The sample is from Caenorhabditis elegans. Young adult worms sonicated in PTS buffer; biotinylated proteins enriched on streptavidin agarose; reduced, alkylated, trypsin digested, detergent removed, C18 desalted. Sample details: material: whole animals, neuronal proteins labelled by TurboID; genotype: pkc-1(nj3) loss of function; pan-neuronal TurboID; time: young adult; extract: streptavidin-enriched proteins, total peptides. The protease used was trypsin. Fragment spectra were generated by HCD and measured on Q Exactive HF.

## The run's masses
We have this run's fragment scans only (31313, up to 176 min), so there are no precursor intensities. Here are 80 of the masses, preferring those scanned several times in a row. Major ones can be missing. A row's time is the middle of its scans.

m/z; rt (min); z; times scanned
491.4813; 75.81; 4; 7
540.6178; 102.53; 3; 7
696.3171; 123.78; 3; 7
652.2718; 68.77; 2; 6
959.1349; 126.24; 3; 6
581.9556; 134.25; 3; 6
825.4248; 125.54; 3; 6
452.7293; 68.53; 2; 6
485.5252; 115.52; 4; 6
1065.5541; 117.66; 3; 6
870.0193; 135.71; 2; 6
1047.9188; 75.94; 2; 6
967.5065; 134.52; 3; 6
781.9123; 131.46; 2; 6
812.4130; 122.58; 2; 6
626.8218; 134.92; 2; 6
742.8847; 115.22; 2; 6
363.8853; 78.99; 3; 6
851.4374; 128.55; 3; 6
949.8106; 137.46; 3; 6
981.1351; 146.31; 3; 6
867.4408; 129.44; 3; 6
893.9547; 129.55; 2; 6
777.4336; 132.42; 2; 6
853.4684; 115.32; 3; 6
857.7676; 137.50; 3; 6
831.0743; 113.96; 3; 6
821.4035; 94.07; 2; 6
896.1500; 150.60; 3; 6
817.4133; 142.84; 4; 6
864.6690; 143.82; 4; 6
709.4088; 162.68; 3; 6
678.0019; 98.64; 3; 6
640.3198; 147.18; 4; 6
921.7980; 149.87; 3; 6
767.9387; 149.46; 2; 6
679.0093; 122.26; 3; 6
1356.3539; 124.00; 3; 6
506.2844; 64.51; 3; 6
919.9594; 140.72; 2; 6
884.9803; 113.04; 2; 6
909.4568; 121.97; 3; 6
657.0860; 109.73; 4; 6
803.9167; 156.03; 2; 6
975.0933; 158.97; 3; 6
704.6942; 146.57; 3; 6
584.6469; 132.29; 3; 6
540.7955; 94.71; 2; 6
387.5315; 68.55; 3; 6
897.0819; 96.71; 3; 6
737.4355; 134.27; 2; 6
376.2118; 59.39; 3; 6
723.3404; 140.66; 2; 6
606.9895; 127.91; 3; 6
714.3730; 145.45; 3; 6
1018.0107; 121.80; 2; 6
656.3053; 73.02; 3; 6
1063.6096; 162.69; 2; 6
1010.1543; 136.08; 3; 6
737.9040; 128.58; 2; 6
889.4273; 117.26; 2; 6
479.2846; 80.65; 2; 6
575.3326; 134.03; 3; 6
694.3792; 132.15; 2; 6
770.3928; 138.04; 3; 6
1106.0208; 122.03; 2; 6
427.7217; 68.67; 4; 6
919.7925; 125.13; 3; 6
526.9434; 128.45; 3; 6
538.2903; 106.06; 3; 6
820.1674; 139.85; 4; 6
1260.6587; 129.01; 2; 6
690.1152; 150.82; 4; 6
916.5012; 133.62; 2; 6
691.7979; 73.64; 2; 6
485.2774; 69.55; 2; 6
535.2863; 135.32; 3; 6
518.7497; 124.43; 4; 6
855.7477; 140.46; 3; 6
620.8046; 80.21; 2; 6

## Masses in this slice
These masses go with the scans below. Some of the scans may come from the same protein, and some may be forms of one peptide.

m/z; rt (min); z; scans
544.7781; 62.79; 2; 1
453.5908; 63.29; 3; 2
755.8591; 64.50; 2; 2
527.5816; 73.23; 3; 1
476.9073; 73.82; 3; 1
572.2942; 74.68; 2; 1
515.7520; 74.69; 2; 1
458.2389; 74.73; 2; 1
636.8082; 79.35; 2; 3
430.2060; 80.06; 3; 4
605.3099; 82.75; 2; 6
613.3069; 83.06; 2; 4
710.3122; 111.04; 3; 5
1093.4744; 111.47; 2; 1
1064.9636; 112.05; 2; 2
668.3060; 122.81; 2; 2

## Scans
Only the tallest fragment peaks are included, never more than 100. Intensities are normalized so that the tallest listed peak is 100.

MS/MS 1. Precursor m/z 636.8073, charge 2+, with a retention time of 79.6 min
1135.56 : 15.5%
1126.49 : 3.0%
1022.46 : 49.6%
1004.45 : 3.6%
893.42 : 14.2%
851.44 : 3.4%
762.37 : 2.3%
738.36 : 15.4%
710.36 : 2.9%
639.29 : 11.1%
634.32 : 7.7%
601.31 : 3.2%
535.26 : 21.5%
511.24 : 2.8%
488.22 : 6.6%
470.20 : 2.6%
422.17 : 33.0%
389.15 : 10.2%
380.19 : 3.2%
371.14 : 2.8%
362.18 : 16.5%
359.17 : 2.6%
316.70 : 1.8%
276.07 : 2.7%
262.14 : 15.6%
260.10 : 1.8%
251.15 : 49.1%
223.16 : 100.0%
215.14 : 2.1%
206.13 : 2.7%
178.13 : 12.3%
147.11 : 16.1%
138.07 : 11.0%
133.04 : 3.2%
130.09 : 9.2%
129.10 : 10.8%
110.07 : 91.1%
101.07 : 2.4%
Peak identities: immonium Q 101.07, immonium H 110.07, y1-H2O 129.10, y1-NH3 130.09, immonium C(cam) 133.04, y1 147.11, a2 223.16, b2 251.15, internal MQ 260.10, y2 262.14, internal C[Carbamidomethyl]D 276.07, internal MQV 359.17, b3-H2O 362.18, internal EMQ-H2O 371.14, b3 380.19, internal EMQ 389.15, y3 422.17, internal EMQV 488.22, b4 511.24, y4 535.26, y5 634.32, b5 639.29, a6 710.36, b6 738.36, y6 762.37, b7 851.44, y7 893.42, y8-H2O 1004.45, y8 1022.46, b9 1126.49, y9 1135.56
Peptide matches:
1. HIEMQVLC[Carbamidomethyl]DK - 0.99

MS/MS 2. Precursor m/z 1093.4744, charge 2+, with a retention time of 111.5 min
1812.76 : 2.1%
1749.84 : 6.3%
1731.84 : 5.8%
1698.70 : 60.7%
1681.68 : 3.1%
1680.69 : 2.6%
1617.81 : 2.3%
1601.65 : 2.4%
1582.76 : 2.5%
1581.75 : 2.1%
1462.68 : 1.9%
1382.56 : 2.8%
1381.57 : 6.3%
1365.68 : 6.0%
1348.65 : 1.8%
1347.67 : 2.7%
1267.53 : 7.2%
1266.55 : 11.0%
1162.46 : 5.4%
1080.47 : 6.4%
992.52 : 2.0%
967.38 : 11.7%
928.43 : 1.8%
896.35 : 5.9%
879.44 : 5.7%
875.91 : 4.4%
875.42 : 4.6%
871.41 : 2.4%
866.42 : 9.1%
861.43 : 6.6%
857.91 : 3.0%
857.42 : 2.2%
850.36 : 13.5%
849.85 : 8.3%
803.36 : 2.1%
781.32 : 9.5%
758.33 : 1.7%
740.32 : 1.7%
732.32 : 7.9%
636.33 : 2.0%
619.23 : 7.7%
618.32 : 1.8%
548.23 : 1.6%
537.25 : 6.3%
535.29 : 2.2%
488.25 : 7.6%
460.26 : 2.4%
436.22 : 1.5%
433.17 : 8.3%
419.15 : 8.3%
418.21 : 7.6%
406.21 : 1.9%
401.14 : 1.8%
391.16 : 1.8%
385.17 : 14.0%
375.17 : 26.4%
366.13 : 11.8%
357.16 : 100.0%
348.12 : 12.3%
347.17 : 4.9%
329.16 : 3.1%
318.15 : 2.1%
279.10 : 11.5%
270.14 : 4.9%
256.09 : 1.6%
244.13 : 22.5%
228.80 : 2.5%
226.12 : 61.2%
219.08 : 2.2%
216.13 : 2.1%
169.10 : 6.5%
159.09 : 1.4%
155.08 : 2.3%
Peak identities: internal PG 155.08, a2 216.13, internal SM 219.08, b2-H2O 226.12, b2 244.13, internal YD 279.10, internal PGY 318.15, a3 347.17, b3-H2O 357.16, b3 375.17, y3 406.21, internal PGYD 433.17, a4 460.26, b4 488.25, y4 537.25, internal PGYDGE 619.23, y6 781.32, y15^2+ 849.85, y15^2+ 13C 850.36, y7 896.35, y8 967.38, y9 1080.47, y11 1266.55, y12 1381.57, y14 1601.65, y15-H2O 1680.69, y15-NH3 1681.68, y15 1698.70
Peptide matches:
1. [Carbamidomethyl]-VSMIPGYDGEIADEDMC[Carbamidomethyl]VK - 0.75

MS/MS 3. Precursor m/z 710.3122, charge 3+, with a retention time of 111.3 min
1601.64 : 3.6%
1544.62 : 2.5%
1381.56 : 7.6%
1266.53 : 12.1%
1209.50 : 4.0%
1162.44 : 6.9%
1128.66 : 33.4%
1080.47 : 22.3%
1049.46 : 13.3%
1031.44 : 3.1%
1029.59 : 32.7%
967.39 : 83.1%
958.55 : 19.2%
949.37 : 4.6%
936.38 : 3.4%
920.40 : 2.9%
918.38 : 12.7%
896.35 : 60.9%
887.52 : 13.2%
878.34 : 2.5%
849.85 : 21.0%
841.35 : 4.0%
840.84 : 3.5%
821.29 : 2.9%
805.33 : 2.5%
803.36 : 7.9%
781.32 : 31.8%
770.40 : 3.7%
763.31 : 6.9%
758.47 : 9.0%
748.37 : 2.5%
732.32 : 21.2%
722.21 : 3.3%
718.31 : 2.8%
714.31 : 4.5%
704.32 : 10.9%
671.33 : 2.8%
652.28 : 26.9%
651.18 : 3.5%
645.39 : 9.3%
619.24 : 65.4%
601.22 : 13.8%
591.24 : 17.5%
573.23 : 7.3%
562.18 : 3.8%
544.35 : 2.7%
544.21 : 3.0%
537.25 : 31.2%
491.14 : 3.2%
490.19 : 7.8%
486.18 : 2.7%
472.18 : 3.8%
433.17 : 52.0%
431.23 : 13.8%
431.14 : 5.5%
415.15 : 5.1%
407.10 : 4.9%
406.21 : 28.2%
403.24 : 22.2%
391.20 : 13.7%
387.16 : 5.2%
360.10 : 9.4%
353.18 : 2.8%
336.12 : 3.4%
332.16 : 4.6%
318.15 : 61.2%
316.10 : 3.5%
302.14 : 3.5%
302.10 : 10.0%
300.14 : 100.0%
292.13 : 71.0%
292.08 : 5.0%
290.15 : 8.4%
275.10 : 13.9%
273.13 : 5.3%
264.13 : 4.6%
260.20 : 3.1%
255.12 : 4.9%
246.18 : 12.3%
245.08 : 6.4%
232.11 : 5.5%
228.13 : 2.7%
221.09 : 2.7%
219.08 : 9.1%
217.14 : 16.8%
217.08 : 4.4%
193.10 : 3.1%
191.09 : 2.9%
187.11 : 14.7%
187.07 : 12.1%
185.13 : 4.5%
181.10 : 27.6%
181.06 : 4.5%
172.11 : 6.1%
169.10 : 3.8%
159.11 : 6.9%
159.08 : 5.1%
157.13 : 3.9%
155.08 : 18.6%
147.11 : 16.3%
Peak identities: y1 147.11, internal PG 155.08, internal IA-CO 157.13, internal GE-CO 159.08, a2 159.11, b2-H2O 169.10, internal IA 185.13, internal GE 187.07, b2 187.11, internal SM-CO 191.09, internal GY-CO 193.10, internal DE-CO 217.08, internal SM 219.08, internal GY 221.09, internal DE 245.08, y2 246.18, a3 290.15, b3-H2O 300.14, internal DGE 302.10, b3 318.15, internal SMI 332.16, internal GYD 336.12, internal DED 360.10, a4 403.24, y3 406.21, internal DMC[Carbamidomethyl] 407.10, internal ADED 431.14, b4 431.23, internal PGYD 433.17, internal PGYDG 490.19, internal DEDM 491.14, y4 537.25, internal PGYDGE 619.24, y5 652.28, b7 748.37, y6-H2O 763.31, y6 781.32, y15-H2O^2+ 840.84, y15-H2O^2+ 13C 841.35, y15^2+ 849.85, y7-H2O 878.34, y7 896.35, y8-H2O 949.37, y8 967.39, b10-H2O 1031.44, b10 1049.46, y9 1080.47, y10 1209.50, y11 1266.53, y12 1381.56, y13 1544.62, y14 1601.64
Peptide matches:
1. VSMIPGYDGEIADEDMC[Carbamidomethyl]VK - 0.99

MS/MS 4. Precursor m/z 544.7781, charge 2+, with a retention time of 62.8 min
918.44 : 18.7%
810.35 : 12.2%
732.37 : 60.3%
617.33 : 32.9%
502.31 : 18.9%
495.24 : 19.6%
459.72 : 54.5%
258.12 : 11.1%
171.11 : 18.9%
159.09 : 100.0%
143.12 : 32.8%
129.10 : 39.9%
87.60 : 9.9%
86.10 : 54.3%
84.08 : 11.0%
Peak identities: immonium K-NH3 84.08, a2 143.12, immonium W 159.09, b2 171.11, internal AW 258.12, y7^2+ 459.72, y8^2+ 495.24, y4 502.31, y5 617.33, y6 732.37, y7 918.44
Peptide matches:
1. VAWN[Deamidated]DKQAR - 0.99

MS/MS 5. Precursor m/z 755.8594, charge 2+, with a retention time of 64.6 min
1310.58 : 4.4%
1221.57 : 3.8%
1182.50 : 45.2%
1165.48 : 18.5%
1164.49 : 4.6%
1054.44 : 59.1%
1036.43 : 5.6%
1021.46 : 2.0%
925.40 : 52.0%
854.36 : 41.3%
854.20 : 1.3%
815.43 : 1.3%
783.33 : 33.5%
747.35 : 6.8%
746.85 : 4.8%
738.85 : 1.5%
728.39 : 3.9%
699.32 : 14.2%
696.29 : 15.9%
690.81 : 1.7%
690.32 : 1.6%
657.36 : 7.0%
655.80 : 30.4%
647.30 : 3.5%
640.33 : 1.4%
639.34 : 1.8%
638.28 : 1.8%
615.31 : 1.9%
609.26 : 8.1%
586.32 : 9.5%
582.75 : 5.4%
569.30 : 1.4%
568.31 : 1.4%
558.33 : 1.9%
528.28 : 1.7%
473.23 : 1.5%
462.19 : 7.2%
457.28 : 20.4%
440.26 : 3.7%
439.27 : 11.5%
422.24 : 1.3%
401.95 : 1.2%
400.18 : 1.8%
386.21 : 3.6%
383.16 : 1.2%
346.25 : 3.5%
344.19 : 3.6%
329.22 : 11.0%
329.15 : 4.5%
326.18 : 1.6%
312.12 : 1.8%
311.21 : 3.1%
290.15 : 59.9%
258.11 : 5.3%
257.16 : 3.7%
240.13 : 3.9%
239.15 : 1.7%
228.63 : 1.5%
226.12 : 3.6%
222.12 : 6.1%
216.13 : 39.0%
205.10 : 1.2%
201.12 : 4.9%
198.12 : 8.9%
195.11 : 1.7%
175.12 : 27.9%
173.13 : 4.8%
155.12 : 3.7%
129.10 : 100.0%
Peak identities: a2 173.13, y1 175.12, internal SK-H2O 198.12, b2 201.12, internal FG 205.10, internal SK 216.13, internal KQ 257.16, internal QE 258.11, y2 290.15, b3-H2O 311.21, internal SKQ-H2O 326.18, internal QEA 329.15, b3 329.22, internal SKQ 344.19, internal KQE 386.21, internal QEAA 400.18, b4-H2O 439.27, b4 457.28, y4 462.19, internal SKQE 473.23, a5 558.33, b5-H2O 568.31, y11-H2O^2+ 582.75, b5 586.32, y5 609.26, b6-H2O 639.34, b6-NH3 640.33, y12-NH3^2+ 647.30, y12^2+ 655.80, b6 657.36, y13-H2O^2+ 690.32, y13-NH3^2+ 690.81, y6 696.29, y13^2+ 699.32, b7 728.39, p-H2O^2+ 746.85, p-NH3^2+ 747.35, y7 783.33, b8 815.43, y8 854.36, y9 925.40, y10-H2O 1036.43, y10 1054.44, y11-H2O 1164.49, y11-NH3 1165.48, y11 1182.50, b12 1221.57
Peptide matches:
1. LSKQEAASSFGDDR - 0.99

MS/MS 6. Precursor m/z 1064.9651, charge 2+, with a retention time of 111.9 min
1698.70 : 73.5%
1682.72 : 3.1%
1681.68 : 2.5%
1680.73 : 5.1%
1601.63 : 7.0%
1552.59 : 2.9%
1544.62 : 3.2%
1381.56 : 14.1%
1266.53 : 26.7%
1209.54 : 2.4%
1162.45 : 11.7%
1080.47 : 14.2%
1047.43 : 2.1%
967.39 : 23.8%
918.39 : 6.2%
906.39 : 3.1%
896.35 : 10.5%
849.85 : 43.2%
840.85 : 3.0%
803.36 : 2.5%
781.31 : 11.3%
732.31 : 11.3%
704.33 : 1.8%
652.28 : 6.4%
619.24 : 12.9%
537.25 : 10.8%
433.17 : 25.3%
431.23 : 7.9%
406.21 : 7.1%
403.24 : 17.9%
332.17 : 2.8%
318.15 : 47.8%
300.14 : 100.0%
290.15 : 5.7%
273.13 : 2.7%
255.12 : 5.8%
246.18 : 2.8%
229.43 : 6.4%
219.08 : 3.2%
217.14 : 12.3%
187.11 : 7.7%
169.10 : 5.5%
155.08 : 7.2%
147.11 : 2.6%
The same neutral mass as scan 3, in a different charge state. Shared peaks include scan 3's y7, y8, y9, y11, y12, y13, y14 and y15^2+.
Peak identities: y1 147.11, internal PG 155.08, b2-H2O 169.10, b2 187.11, internal SM 219.08, y2 246.18, a3 290.15, b3-H2O 300.14, b3 318.15, internal SMI 332.17, a4 403.24, y3 406.21, b4 431.23, internal PGYD 433.17, y4 537.25, internal PGYDGE 619.24, y5 652.28, y6 781.31, y15-H2O^2+ 840.85, y15^2+ 849.85, y7 896.35, y16^2+ 906.39, y8 967.39, y9 1080.47, y11 1266.53, y12 1381.56, y13 1544.62, y14 1601.63, y15-NH3 1681.68, y15 1698.70
Peptide matches:
1. VSMIPGYDGEIADEDMC[Carbamidomethyl]VK - 0.99

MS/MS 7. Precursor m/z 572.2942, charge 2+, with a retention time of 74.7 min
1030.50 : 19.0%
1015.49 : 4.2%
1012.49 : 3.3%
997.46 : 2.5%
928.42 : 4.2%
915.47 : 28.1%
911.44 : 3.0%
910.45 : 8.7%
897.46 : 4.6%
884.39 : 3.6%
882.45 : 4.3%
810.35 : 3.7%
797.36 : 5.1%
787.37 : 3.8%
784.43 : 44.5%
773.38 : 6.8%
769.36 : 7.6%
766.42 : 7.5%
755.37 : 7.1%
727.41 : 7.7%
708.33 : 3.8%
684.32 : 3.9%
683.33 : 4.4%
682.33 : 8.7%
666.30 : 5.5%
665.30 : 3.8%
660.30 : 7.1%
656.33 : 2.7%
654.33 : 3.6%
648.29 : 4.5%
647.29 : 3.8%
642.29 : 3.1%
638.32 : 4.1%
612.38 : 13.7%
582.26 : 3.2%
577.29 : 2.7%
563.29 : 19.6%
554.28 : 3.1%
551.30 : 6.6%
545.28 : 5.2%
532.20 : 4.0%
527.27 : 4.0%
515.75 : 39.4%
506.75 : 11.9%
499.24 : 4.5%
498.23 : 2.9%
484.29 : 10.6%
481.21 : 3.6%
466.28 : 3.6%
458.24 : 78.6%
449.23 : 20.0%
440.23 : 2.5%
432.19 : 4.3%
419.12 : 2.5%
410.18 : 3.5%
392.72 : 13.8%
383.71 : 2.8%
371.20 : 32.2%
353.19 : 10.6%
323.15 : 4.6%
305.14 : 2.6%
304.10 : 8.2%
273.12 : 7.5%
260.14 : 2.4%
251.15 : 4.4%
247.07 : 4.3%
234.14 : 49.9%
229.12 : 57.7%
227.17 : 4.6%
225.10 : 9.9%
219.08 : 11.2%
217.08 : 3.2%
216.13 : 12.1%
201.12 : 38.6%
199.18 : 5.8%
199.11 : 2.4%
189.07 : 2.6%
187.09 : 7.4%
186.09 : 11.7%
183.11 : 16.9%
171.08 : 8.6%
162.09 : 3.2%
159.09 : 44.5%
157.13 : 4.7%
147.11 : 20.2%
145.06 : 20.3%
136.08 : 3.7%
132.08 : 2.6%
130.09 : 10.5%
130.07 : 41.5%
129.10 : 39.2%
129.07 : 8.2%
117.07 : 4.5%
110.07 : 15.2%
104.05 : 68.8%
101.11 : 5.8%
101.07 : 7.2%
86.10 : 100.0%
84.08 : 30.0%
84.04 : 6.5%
Peak identities: immonium K-NH3 84.08, immonium L/I 86.10, immonium K 101.11, immonium M 104.05, immonium H 110.07, y1-H2O 129.10, y1-NH3 130.09, y1 147.11, internal MG 189.07, a2 201.12, y2-H2O 216.13, internal DM-CO 219.08, internal HS 225.10, b2 229.12, y2 234.14, internal DM 247.07, internal IH 251.15, internal DMG 304.10, y3-H2O 353.19, y3 371.20, y7-H2O^2+ 383.71, y7^2+ 392.72, internal DMGD 419.12, internal MGDK 432.19, y8-H2O^2+ 449.23, y8^2+ 458.24, y4-H2O 466.28, y4 484.29, b9^2+ 499.24, y9-H2O^2+ 506.75, y9^2+ 515.75, b5 532.20, p-H2O^2+ 563.29, y5 612.38, b6-H2O 642.29, b6 660.30, y6 727.41, b7-H2O 755.37, y7-H2O 766.42, b7 773.38, y7 784.43, a8 882.45, y8-H2O 897.46, b8 910.45, y8 915.47, y9-H2O 1012.49, y9 1030.50
Peptide matches:
1. LDMGDKIHSK - 0.99

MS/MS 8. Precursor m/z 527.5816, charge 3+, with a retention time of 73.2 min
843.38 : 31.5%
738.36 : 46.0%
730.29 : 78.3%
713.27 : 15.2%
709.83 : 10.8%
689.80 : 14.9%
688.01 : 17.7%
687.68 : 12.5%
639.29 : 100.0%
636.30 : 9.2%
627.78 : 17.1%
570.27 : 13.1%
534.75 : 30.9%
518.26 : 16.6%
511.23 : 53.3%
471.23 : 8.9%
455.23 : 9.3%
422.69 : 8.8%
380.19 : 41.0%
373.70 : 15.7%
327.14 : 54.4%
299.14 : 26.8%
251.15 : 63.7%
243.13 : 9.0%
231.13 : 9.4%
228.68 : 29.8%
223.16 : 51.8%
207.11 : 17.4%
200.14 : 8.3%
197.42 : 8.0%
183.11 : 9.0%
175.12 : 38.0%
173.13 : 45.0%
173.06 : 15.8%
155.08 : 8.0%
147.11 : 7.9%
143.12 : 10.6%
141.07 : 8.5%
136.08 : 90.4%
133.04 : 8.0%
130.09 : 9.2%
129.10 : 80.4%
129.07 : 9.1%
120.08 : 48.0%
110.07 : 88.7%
Against scan 1, this peptide measures about 308.12 Da heavier. Recurring here: scan 1's b2, b3, b4, b5 and b6. Shifted by that mass: that scan's y1 to 455.23 (y4 here), y2 to 570.27 (y5 here), y3 to 730.29 (y6 here), y4 to 843.38 (y7 here).
Peak identities: immonium H 110.07, immonium C(cam) 133.04, y2-NH3 173.06, a2 223.16, b2 251.15, y3 327.14, b3 380.19, y4 455.23, b4 511.23, y5 570.27, b5 639.29, y6-NH3 713.27, y6 730.29, b6 738.36, y7 843.38
Peptide matches:
1. HIEMQVLC[Carbamidomethyl]DKHGN - 0.99

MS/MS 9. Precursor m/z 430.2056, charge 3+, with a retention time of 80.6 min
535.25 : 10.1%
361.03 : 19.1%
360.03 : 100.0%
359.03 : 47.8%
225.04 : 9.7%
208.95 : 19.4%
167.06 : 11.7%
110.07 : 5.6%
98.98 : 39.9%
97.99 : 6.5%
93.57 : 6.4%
Peak identities: immonium H 110.07, y4 535.25
Peptide matches:
1. HIEM[Oxidation]QVLC[Carbamidomethyl]DK - 0.60

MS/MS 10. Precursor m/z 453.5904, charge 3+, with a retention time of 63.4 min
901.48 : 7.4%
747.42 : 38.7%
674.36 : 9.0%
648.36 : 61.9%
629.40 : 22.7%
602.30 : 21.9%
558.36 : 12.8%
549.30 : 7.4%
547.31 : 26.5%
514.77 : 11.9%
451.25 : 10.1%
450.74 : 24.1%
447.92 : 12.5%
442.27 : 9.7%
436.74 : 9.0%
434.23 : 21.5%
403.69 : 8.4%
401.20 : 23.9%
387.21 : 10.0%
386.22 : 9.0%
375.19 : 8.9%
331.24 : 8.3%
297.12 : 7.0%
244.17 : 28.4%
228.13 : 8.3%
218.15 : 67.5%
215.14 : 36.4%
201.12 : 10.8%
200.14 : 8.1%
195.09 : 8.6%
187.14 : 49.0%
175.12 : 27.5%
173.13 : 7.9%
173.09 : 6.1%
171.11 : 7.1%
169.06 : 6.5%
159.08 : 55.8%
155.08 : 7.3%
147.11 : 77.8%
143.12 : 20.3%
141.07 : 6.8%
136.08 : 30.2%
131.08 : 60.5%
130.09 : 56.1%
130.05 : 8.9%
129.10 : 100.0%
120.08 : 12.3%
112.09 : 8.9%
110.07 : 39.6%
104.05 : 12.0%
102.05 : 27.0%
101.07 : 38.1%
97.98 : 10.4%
Peak identities: immonium Q 101.07, immonium E 102.05, immonium M 104.05, immonium R-NH3 112.09, y1-H2O 129.10, y1-NH3 130.09, y1 147.11, y2-H2O 200.14, y2-NH3 201.12, y2 218.15, b4-H2O^2+ 228.13, y3 331.24, b7^2+ 401.20, y4-NH3 442.27, p-NH3^3+ 447.92, b8^2+ 450.74, b9^2+ 514.77, y5 558.36, b5 602.30, y6 629.40
Peptide matches:
1. RKMGEQAVQLAK - 0.99

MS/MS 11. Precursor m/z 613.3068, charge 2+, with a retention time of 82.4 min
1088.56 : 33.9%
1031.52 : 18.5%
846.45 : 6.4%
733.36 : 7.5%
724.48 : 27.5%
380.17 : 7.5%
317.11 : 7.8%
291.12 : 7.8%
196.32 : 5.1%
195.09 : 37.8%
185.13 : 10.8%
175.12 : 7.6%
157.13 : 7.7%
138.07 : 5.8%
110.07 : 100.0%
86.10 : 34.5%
Peak identities: immonium L/I 86.10, immonium H 110.07, internal AL-CO 157.13, y1 175.12, internal AL 185.13, b2 195.09, b3-H2O 291.12, b4 380.17, y5 733.36, y6 846.45, y8 1031.52, y9 1088.56
Peptide matches:
1. HGNALW[Oxidation]LNER - 0.70

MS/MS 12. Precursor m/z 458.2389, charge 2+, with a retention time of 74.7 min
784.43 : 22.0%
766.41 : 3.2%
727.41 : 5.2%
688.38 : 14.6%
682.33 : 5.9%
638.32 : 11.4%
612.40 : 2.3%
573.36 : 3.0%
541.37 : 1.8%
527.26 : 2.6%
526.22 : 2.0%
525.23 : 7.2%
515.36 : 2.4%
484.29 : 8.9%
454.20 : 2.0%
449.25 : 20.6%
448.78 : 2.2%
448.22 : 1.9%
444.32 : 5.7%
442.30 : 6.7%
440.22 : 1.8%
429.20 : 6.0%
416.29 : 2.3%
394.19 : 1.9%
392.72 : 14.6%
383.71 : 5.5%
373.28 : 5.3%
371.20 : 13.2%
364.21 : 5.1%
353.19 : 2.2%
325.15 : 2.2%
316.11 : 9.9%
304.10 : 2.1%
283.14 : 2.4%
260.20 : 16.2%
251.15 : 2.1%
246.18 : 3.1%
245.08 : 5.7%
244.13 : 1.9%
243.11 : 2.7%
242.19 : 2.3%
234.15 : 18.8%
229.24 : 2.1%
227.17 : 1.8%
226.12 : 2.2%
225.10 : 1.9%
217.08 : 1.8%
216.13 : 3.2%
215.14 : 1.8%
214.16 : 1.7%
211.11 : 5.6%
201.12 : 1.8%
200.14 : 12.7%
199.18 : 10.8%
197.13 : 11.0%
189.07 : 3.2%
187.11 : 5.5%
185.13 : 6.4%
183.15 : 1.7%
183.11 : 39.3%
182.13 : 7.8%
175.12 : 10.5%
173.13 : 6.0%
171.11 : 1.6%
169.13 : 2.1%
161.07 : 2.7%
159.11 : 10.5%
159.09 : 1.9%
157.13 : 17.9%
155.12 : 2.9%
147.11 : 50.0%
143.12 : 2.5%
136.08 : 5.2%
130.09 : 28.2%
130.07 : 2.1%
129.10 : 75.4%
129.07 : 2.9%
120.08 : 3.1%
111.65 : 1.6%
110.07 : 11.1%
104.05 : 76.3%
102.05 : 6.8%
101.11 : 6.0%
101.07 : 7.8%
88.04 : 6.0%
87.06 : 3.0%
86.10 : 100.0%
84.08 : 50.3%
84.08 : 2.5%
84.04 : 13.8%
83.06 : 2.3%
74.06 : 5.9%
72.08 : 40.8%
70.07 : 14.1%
Relative to scan 7, this peptide measures about 228.11 Da lighter. The peaks in common include that scan's y1, y2, y3, y4, y6, y7 and y7^2+. Shifted by that mass: scan 7's b5 to 304.10 (b3 here), b8 to 682.33 (b6 here).
Peak identities: immonium K-NH3 84.08, immonium L/I 86.10, immonium D 88.04, immonium K 101.11, immonium M 104.05, immonium H 110.07, y1-H2O 129.10, y1-NH3 130.09, y1 147.11, a2 161.07, b2 189.07, y2-H2O 216.13, internal HS 225.10, y2 234.15, internal KI 242.19, internal DK 244.13, internal IH 251.15, b3 304.10, y3-H2O 353.19, y6^2+ 364.21, y3 371.20, y7-H2O^2+ 383.71, y7^2+ 392.72, y4 484.29, b6 682.33, y6 727.41, y7-H2O 766.41, y7 784.43
Peptide matches:
1. MGDKIHSK - 0.99

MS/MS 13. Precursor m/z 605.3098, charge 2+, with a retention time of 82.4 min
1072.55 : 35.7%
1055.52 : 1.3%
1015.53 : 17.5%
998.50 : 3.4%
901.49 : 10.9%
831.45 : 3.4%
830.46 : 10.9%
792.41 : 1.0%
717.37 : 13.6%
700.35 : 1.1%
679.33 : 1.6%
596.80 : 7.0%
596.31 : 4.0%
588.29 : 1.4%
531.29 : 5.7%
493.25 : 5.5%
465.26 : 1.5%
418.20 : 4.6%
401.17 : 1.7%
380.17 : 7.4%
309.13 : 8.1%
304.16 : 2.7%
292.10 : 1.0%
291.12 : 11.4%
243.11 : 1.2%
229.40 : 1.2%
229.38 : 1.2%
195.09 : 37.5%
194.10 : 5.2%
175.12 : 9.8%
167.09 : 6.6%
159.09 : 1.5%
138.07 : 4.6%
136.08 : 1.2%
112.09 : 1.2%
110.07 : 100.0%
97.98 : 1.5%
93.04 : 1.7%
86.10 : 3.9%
Peak identities: immonium L/I 86.10, immonium H 110.07, immonium R-NH3 112.09, immonium W 159.09, a2 167.09, y1 175.12, b2 195.09, internal GNA 243.11, b3-H2O 291.12, b3-NH3 292.10, y2 304.16, b3 309.13, b4 380.17, y3-NH3 401.17, y3 418.20, a5 465.26, b5 493.25, y4 531.29, p-H2O^2+ 596.31, p-NH3^2+ 596.80, b6 679.33, y5-NH3 700.35, y5 717.37, b7 792.41, y6 830.46, y7 901.49, y8-NH3 998.50, y8 1015.53, y9-NH3 1055.52, y9 1072.55
Peptide matches:
1. HGNALWLNER - 0.99

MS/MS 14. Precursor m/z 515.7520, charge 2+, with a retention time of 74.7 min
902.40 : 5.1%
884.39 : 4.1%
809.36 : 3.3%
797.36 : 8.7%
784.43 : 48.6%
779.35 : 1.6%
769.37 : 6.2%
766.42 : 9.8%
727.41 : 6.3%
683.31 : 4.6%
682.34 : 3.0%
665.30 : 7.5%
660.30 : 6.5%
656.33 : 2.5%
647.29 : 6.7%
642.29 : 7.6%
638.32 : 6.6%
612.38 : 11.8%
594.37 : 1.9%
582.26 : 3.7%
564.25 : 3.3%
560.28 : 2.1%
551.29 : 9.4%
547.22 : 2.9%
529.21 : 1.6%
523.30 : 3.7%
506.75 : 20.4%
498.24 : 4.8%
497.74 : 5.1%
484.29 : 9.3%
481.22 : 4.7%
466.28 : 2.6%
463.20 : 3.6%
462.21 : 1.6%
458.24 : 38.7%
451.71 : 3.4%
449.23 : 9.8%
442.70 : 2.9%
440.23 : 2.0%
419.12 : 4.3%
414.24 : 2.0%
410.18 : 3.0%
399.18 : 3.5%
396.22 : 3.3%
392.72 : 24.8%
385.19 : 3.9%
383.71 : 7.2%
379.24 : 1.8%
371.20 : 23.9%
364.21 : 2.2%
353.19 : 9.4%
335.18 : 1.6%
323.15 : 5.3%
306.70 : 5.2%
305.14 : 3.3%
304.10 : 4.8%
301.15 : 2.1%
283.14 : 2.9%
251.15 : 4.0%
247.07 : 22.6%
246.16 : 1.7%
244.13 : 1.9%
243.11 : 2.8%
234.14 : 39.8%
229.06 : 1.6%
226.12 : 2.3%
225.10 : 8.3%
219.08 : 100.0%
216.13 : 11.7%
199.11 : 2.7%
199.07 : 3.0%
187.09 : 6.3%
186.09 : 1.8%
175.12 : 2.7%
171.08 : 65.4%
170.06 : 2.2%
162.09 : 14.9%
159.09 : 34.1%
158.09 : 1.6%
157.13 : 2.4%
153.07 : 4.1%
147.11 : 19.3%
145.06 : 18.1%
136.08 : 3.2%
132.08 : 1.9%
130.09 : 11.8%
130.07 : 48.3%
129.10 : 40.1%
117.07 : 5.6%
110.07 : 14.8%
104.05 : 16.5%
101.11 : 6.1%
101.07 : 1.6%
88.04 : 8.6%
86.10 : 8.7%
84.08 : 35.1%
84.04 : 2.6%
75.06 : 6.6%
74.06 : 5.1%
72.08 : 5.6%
Against scan 7, the neutral mass is about 113.08 Da lighter. Shared peaks include that scan's y2, y3, y4, y5, y6, y7, y7^2+ and y8^2+. Shifted by that mass, divided by the ion's charge: that scan's b5 to 419.12 (b4 here), b6 to 547.22 (b5 here), b7 to 660.30 (b6 here), b8 to 797.36 (b7 here), b9^2+ to 442.70 (b8^2+ here).
Peak identities: immonium K-NH3 84.08, immonium L/I 86.10, a1 88.04, immonium K 101.11, immonium M 104.05, immonium H 110.07, y1-H2O 129.10, y1-NH3 130.09, y1 147.11, y2-H2O 216.13, a2 219.08, internal HS 225.10, b2-H2O 229.06, y2 234.14, internal DK 244.13, b2 247.07, internal IH 251.15, internal GDK 301.15, b3 304.10, y5^2+ 306.70, y3-H2O 353.19, y6^2+ 364.21, y3 371.20, internal KIH 379.24, y7-H2O^2+ 383.71, y7^2+ 392.72, b7^2+ 399.18, internal GDKI 414.24, b4 419.12, b8^2+ 442.70, y8-H2O^2+ 449.23, y8^2+ 458.24, y4-H2O 466.28, y4 484.29, p-H2O^2+ 506.75, b5-H2O 529.21, b5 547.22, y5-H2O 594.37, y5 612.38, b6-H2O 642.29, b6 660.30, y6 727.41, y7-H2O 766.42, a7 769.37, b7-H2O 779.35, y7 784.43, b7 797.36, b8 884.39
Peptide matches:
1. DMGDKIHSK - 0.99

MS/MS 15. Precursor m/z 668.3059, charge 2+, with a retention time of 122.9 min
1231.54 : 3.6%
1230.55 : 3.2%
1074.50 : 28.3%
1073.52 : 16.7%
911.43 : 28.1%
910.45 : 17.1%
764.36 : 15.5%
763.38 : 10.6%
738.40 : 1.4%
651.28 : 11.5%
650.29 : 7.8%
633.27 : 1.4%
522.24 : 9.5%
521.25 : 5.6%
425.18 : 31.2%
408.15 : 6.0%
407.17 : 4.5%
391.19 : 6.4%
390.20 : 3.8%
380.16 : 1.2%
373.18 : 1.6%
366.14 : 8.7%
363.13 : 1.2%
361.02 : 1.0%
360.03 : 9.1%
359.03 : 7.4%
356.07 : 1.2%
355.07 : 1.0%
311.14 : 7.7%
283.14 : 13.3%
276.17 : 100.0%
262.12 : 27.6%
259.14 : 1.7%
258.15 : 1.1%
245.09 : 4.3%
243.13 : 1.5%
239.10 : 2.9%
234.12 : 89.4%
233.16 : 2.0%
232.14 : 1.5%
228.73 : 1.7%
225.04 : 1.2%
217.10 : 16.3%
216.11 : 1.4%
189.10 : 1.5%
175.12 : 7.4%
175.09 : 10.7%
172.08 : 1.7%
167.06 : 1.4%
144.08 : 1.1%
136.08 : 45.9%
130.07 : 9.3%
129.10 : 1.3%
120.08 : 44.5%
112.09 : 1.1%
Peak identities: immonium R-NH3 112.09, immonium F 120.08, immonium Y 136.08, y1 175.12, a2 234.12, internal LE 243.13, b2-NH3 245.09, y2-H2O 258.15, y2-NH3 259.14, b2 262.12, y2 276.17, internal FY-CO 283.14, internal FY 311.14, y3-H2O 373.18, internal FLE 390.20, y3 391.19, b3-H2O 407.17, b3-NH3 408.15, b3 425.18, y4 522.24, y5-H2O 633.27, y5 651.28, y6 764.36, y7 911.43, y8 1074.50
Peptide matches:
1. NFYFLEMN[Deamidated]TR - 0.99

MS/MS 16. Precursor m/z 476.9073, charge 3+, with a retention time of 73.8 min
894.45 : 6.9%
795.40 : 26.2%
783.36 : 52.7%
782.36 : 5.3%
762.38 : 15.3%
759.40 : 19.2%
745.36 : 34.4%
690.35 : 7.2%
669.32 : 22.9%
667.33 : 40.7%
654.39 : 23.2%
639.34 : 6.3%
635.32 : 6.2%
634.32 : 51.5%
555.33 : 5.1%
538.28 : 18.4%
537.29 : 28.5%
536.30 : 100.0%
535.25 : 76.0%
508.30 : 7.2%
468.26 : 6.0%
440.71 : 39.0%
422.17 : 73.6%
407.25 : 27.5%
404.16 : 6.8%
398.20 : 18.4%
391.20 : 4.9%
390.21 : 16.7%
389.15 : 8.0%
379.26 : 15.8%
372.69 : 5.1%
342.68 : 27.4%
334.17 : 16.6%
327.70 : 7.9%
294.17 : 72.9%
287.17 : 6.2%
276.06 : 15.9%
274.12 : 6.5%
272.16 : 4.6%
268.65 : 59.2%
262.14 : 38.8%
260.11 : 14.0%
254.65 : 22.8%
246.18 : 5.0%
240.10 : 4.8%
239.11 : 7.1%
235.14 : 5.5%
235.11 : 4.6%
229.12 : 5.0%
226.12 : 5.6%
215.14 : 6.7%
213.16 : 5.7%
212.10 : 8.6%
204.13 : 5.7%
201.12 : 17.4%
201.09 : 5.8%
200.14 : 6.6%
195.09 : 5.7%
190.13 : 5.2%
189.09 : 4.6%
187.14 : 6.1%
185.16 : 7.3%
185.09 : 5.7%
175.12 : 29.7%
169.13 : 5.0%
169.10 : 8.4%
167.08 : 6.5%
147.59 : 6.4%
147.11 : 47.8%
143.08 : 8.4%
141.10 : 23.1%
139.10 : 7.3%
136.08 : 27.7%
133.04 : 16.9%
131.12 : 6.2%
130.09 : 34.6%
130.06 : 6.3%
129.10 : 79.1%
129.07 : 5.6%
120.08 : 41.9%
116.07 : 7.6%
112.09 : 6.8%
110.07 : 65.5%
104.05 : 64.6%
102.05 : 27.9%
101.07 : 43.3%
Relative to scan 1, the neutral mass is about 156.10 Da heavier. The peaks in common include that scan's y1, y2, y3, y4, y5 and y6. Shifted by that mass: that scan's b2 to 407.25 (b3 here), b3 to 536.30 (b4 here), b4 to 667.33 (b5 here), b5 to 795.40 (b6 here).
Peak identities: immonium Q 101.07, immonium E 102.05, immonium M 104.05, immonium H 110.07, immonium R-NH3 112.09, y1-H2O 129.10, y1-NH3 130.09, immonium C(cam) 133.04, y1 147.11, b2^2+ 147.59, internal VL-CO 185.16, b3^2+ 204.13, internal VL 213.16, internal MQ 260.11, y2 262.14, b4^2+ 268.65, internal LC[Carbamidomethyl] 274.12, internal C[Carbamidomethyl]D 276.06, b2 294.17, b5^2+ 334.17, y6-H2O^2+ 372.69, a3 379.26, internal EMQ 389.15, b6^2+ 398.20, y3-H2O 404.16, b3 407.25, y3 422.17, a4 508.30, y4 535.25, b4 536.30, y5 634.32, a5 639.34, b5 667.33, y6 762.38, b6 795.40
Peptide matches:
1. RHIEMQVLC[Carbamidomethyl]DK - 0.99

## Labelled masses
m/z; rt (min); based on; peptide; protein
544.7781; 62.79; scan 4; VAWN[Deamidated]DKQAR; pcca-1
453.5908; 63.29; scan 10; RKMGEQAVQLAK; pcca-1
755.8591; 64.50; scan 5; LSKQEAASSFGDDR; pcca-1
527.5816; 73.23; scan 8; HIEMQVLC[Carbamidomethyl]DKHGN; pcca-1
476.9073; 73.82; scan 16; RHIEMQVLC[Carbamidomethyl]DK; pcca-1
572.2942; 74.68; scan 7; LDMGDKIHSK; pcca-1
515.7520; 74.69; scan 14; DMGDKIHSK; pcca-1
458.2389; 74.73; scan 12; MGDKIHSK; pcca-1
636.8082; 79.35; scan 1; HIEMQVLC[Carbamidomethyl]DK; pcca-1
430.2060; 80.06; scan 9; HIEM[Oxidation]QVLC[Carbamidomethyl]DK (uncertain); pcca-1, if the peptide is right
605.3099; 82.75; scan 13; HGNALWLNER; pcca-1
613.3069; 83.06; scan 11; HGNALW[Oxidation]LNER (uncertain); pcca-1, if the peptide is right
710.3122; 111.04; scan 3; VSMIPGYDGEIADEDMC[Carbamidomethyl]VK; pcca-1
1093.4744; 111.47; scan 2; [Carbamidomethyl]-VSMIPGYDGEIADEDMC[Carbamidomethyl]VK (uncertain); pcca-1, if the peptide is right
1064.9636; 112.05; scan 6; VSMIPGYDGEIADEDMC[Carbamidomethyl]VK; pcca-1
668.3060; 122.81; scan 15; NFYFLEMN[Deamidated]TR; pcca-1

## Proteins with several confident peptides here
- Scans 1, 3, 4, 5, 6, 7, 8, 10, 12, 13, 14, 15 and 16: 12 peptides of Propionyl-CoA carboxylase alpha chain, mitochondrial (pcca-1, Q19842). These scans cover residues 158-167, 175-193, 217-225, 230-243, 254-274, 300-311 and 330-339 of its 724 residues. Scans 2, 9 and 11 may belong here too.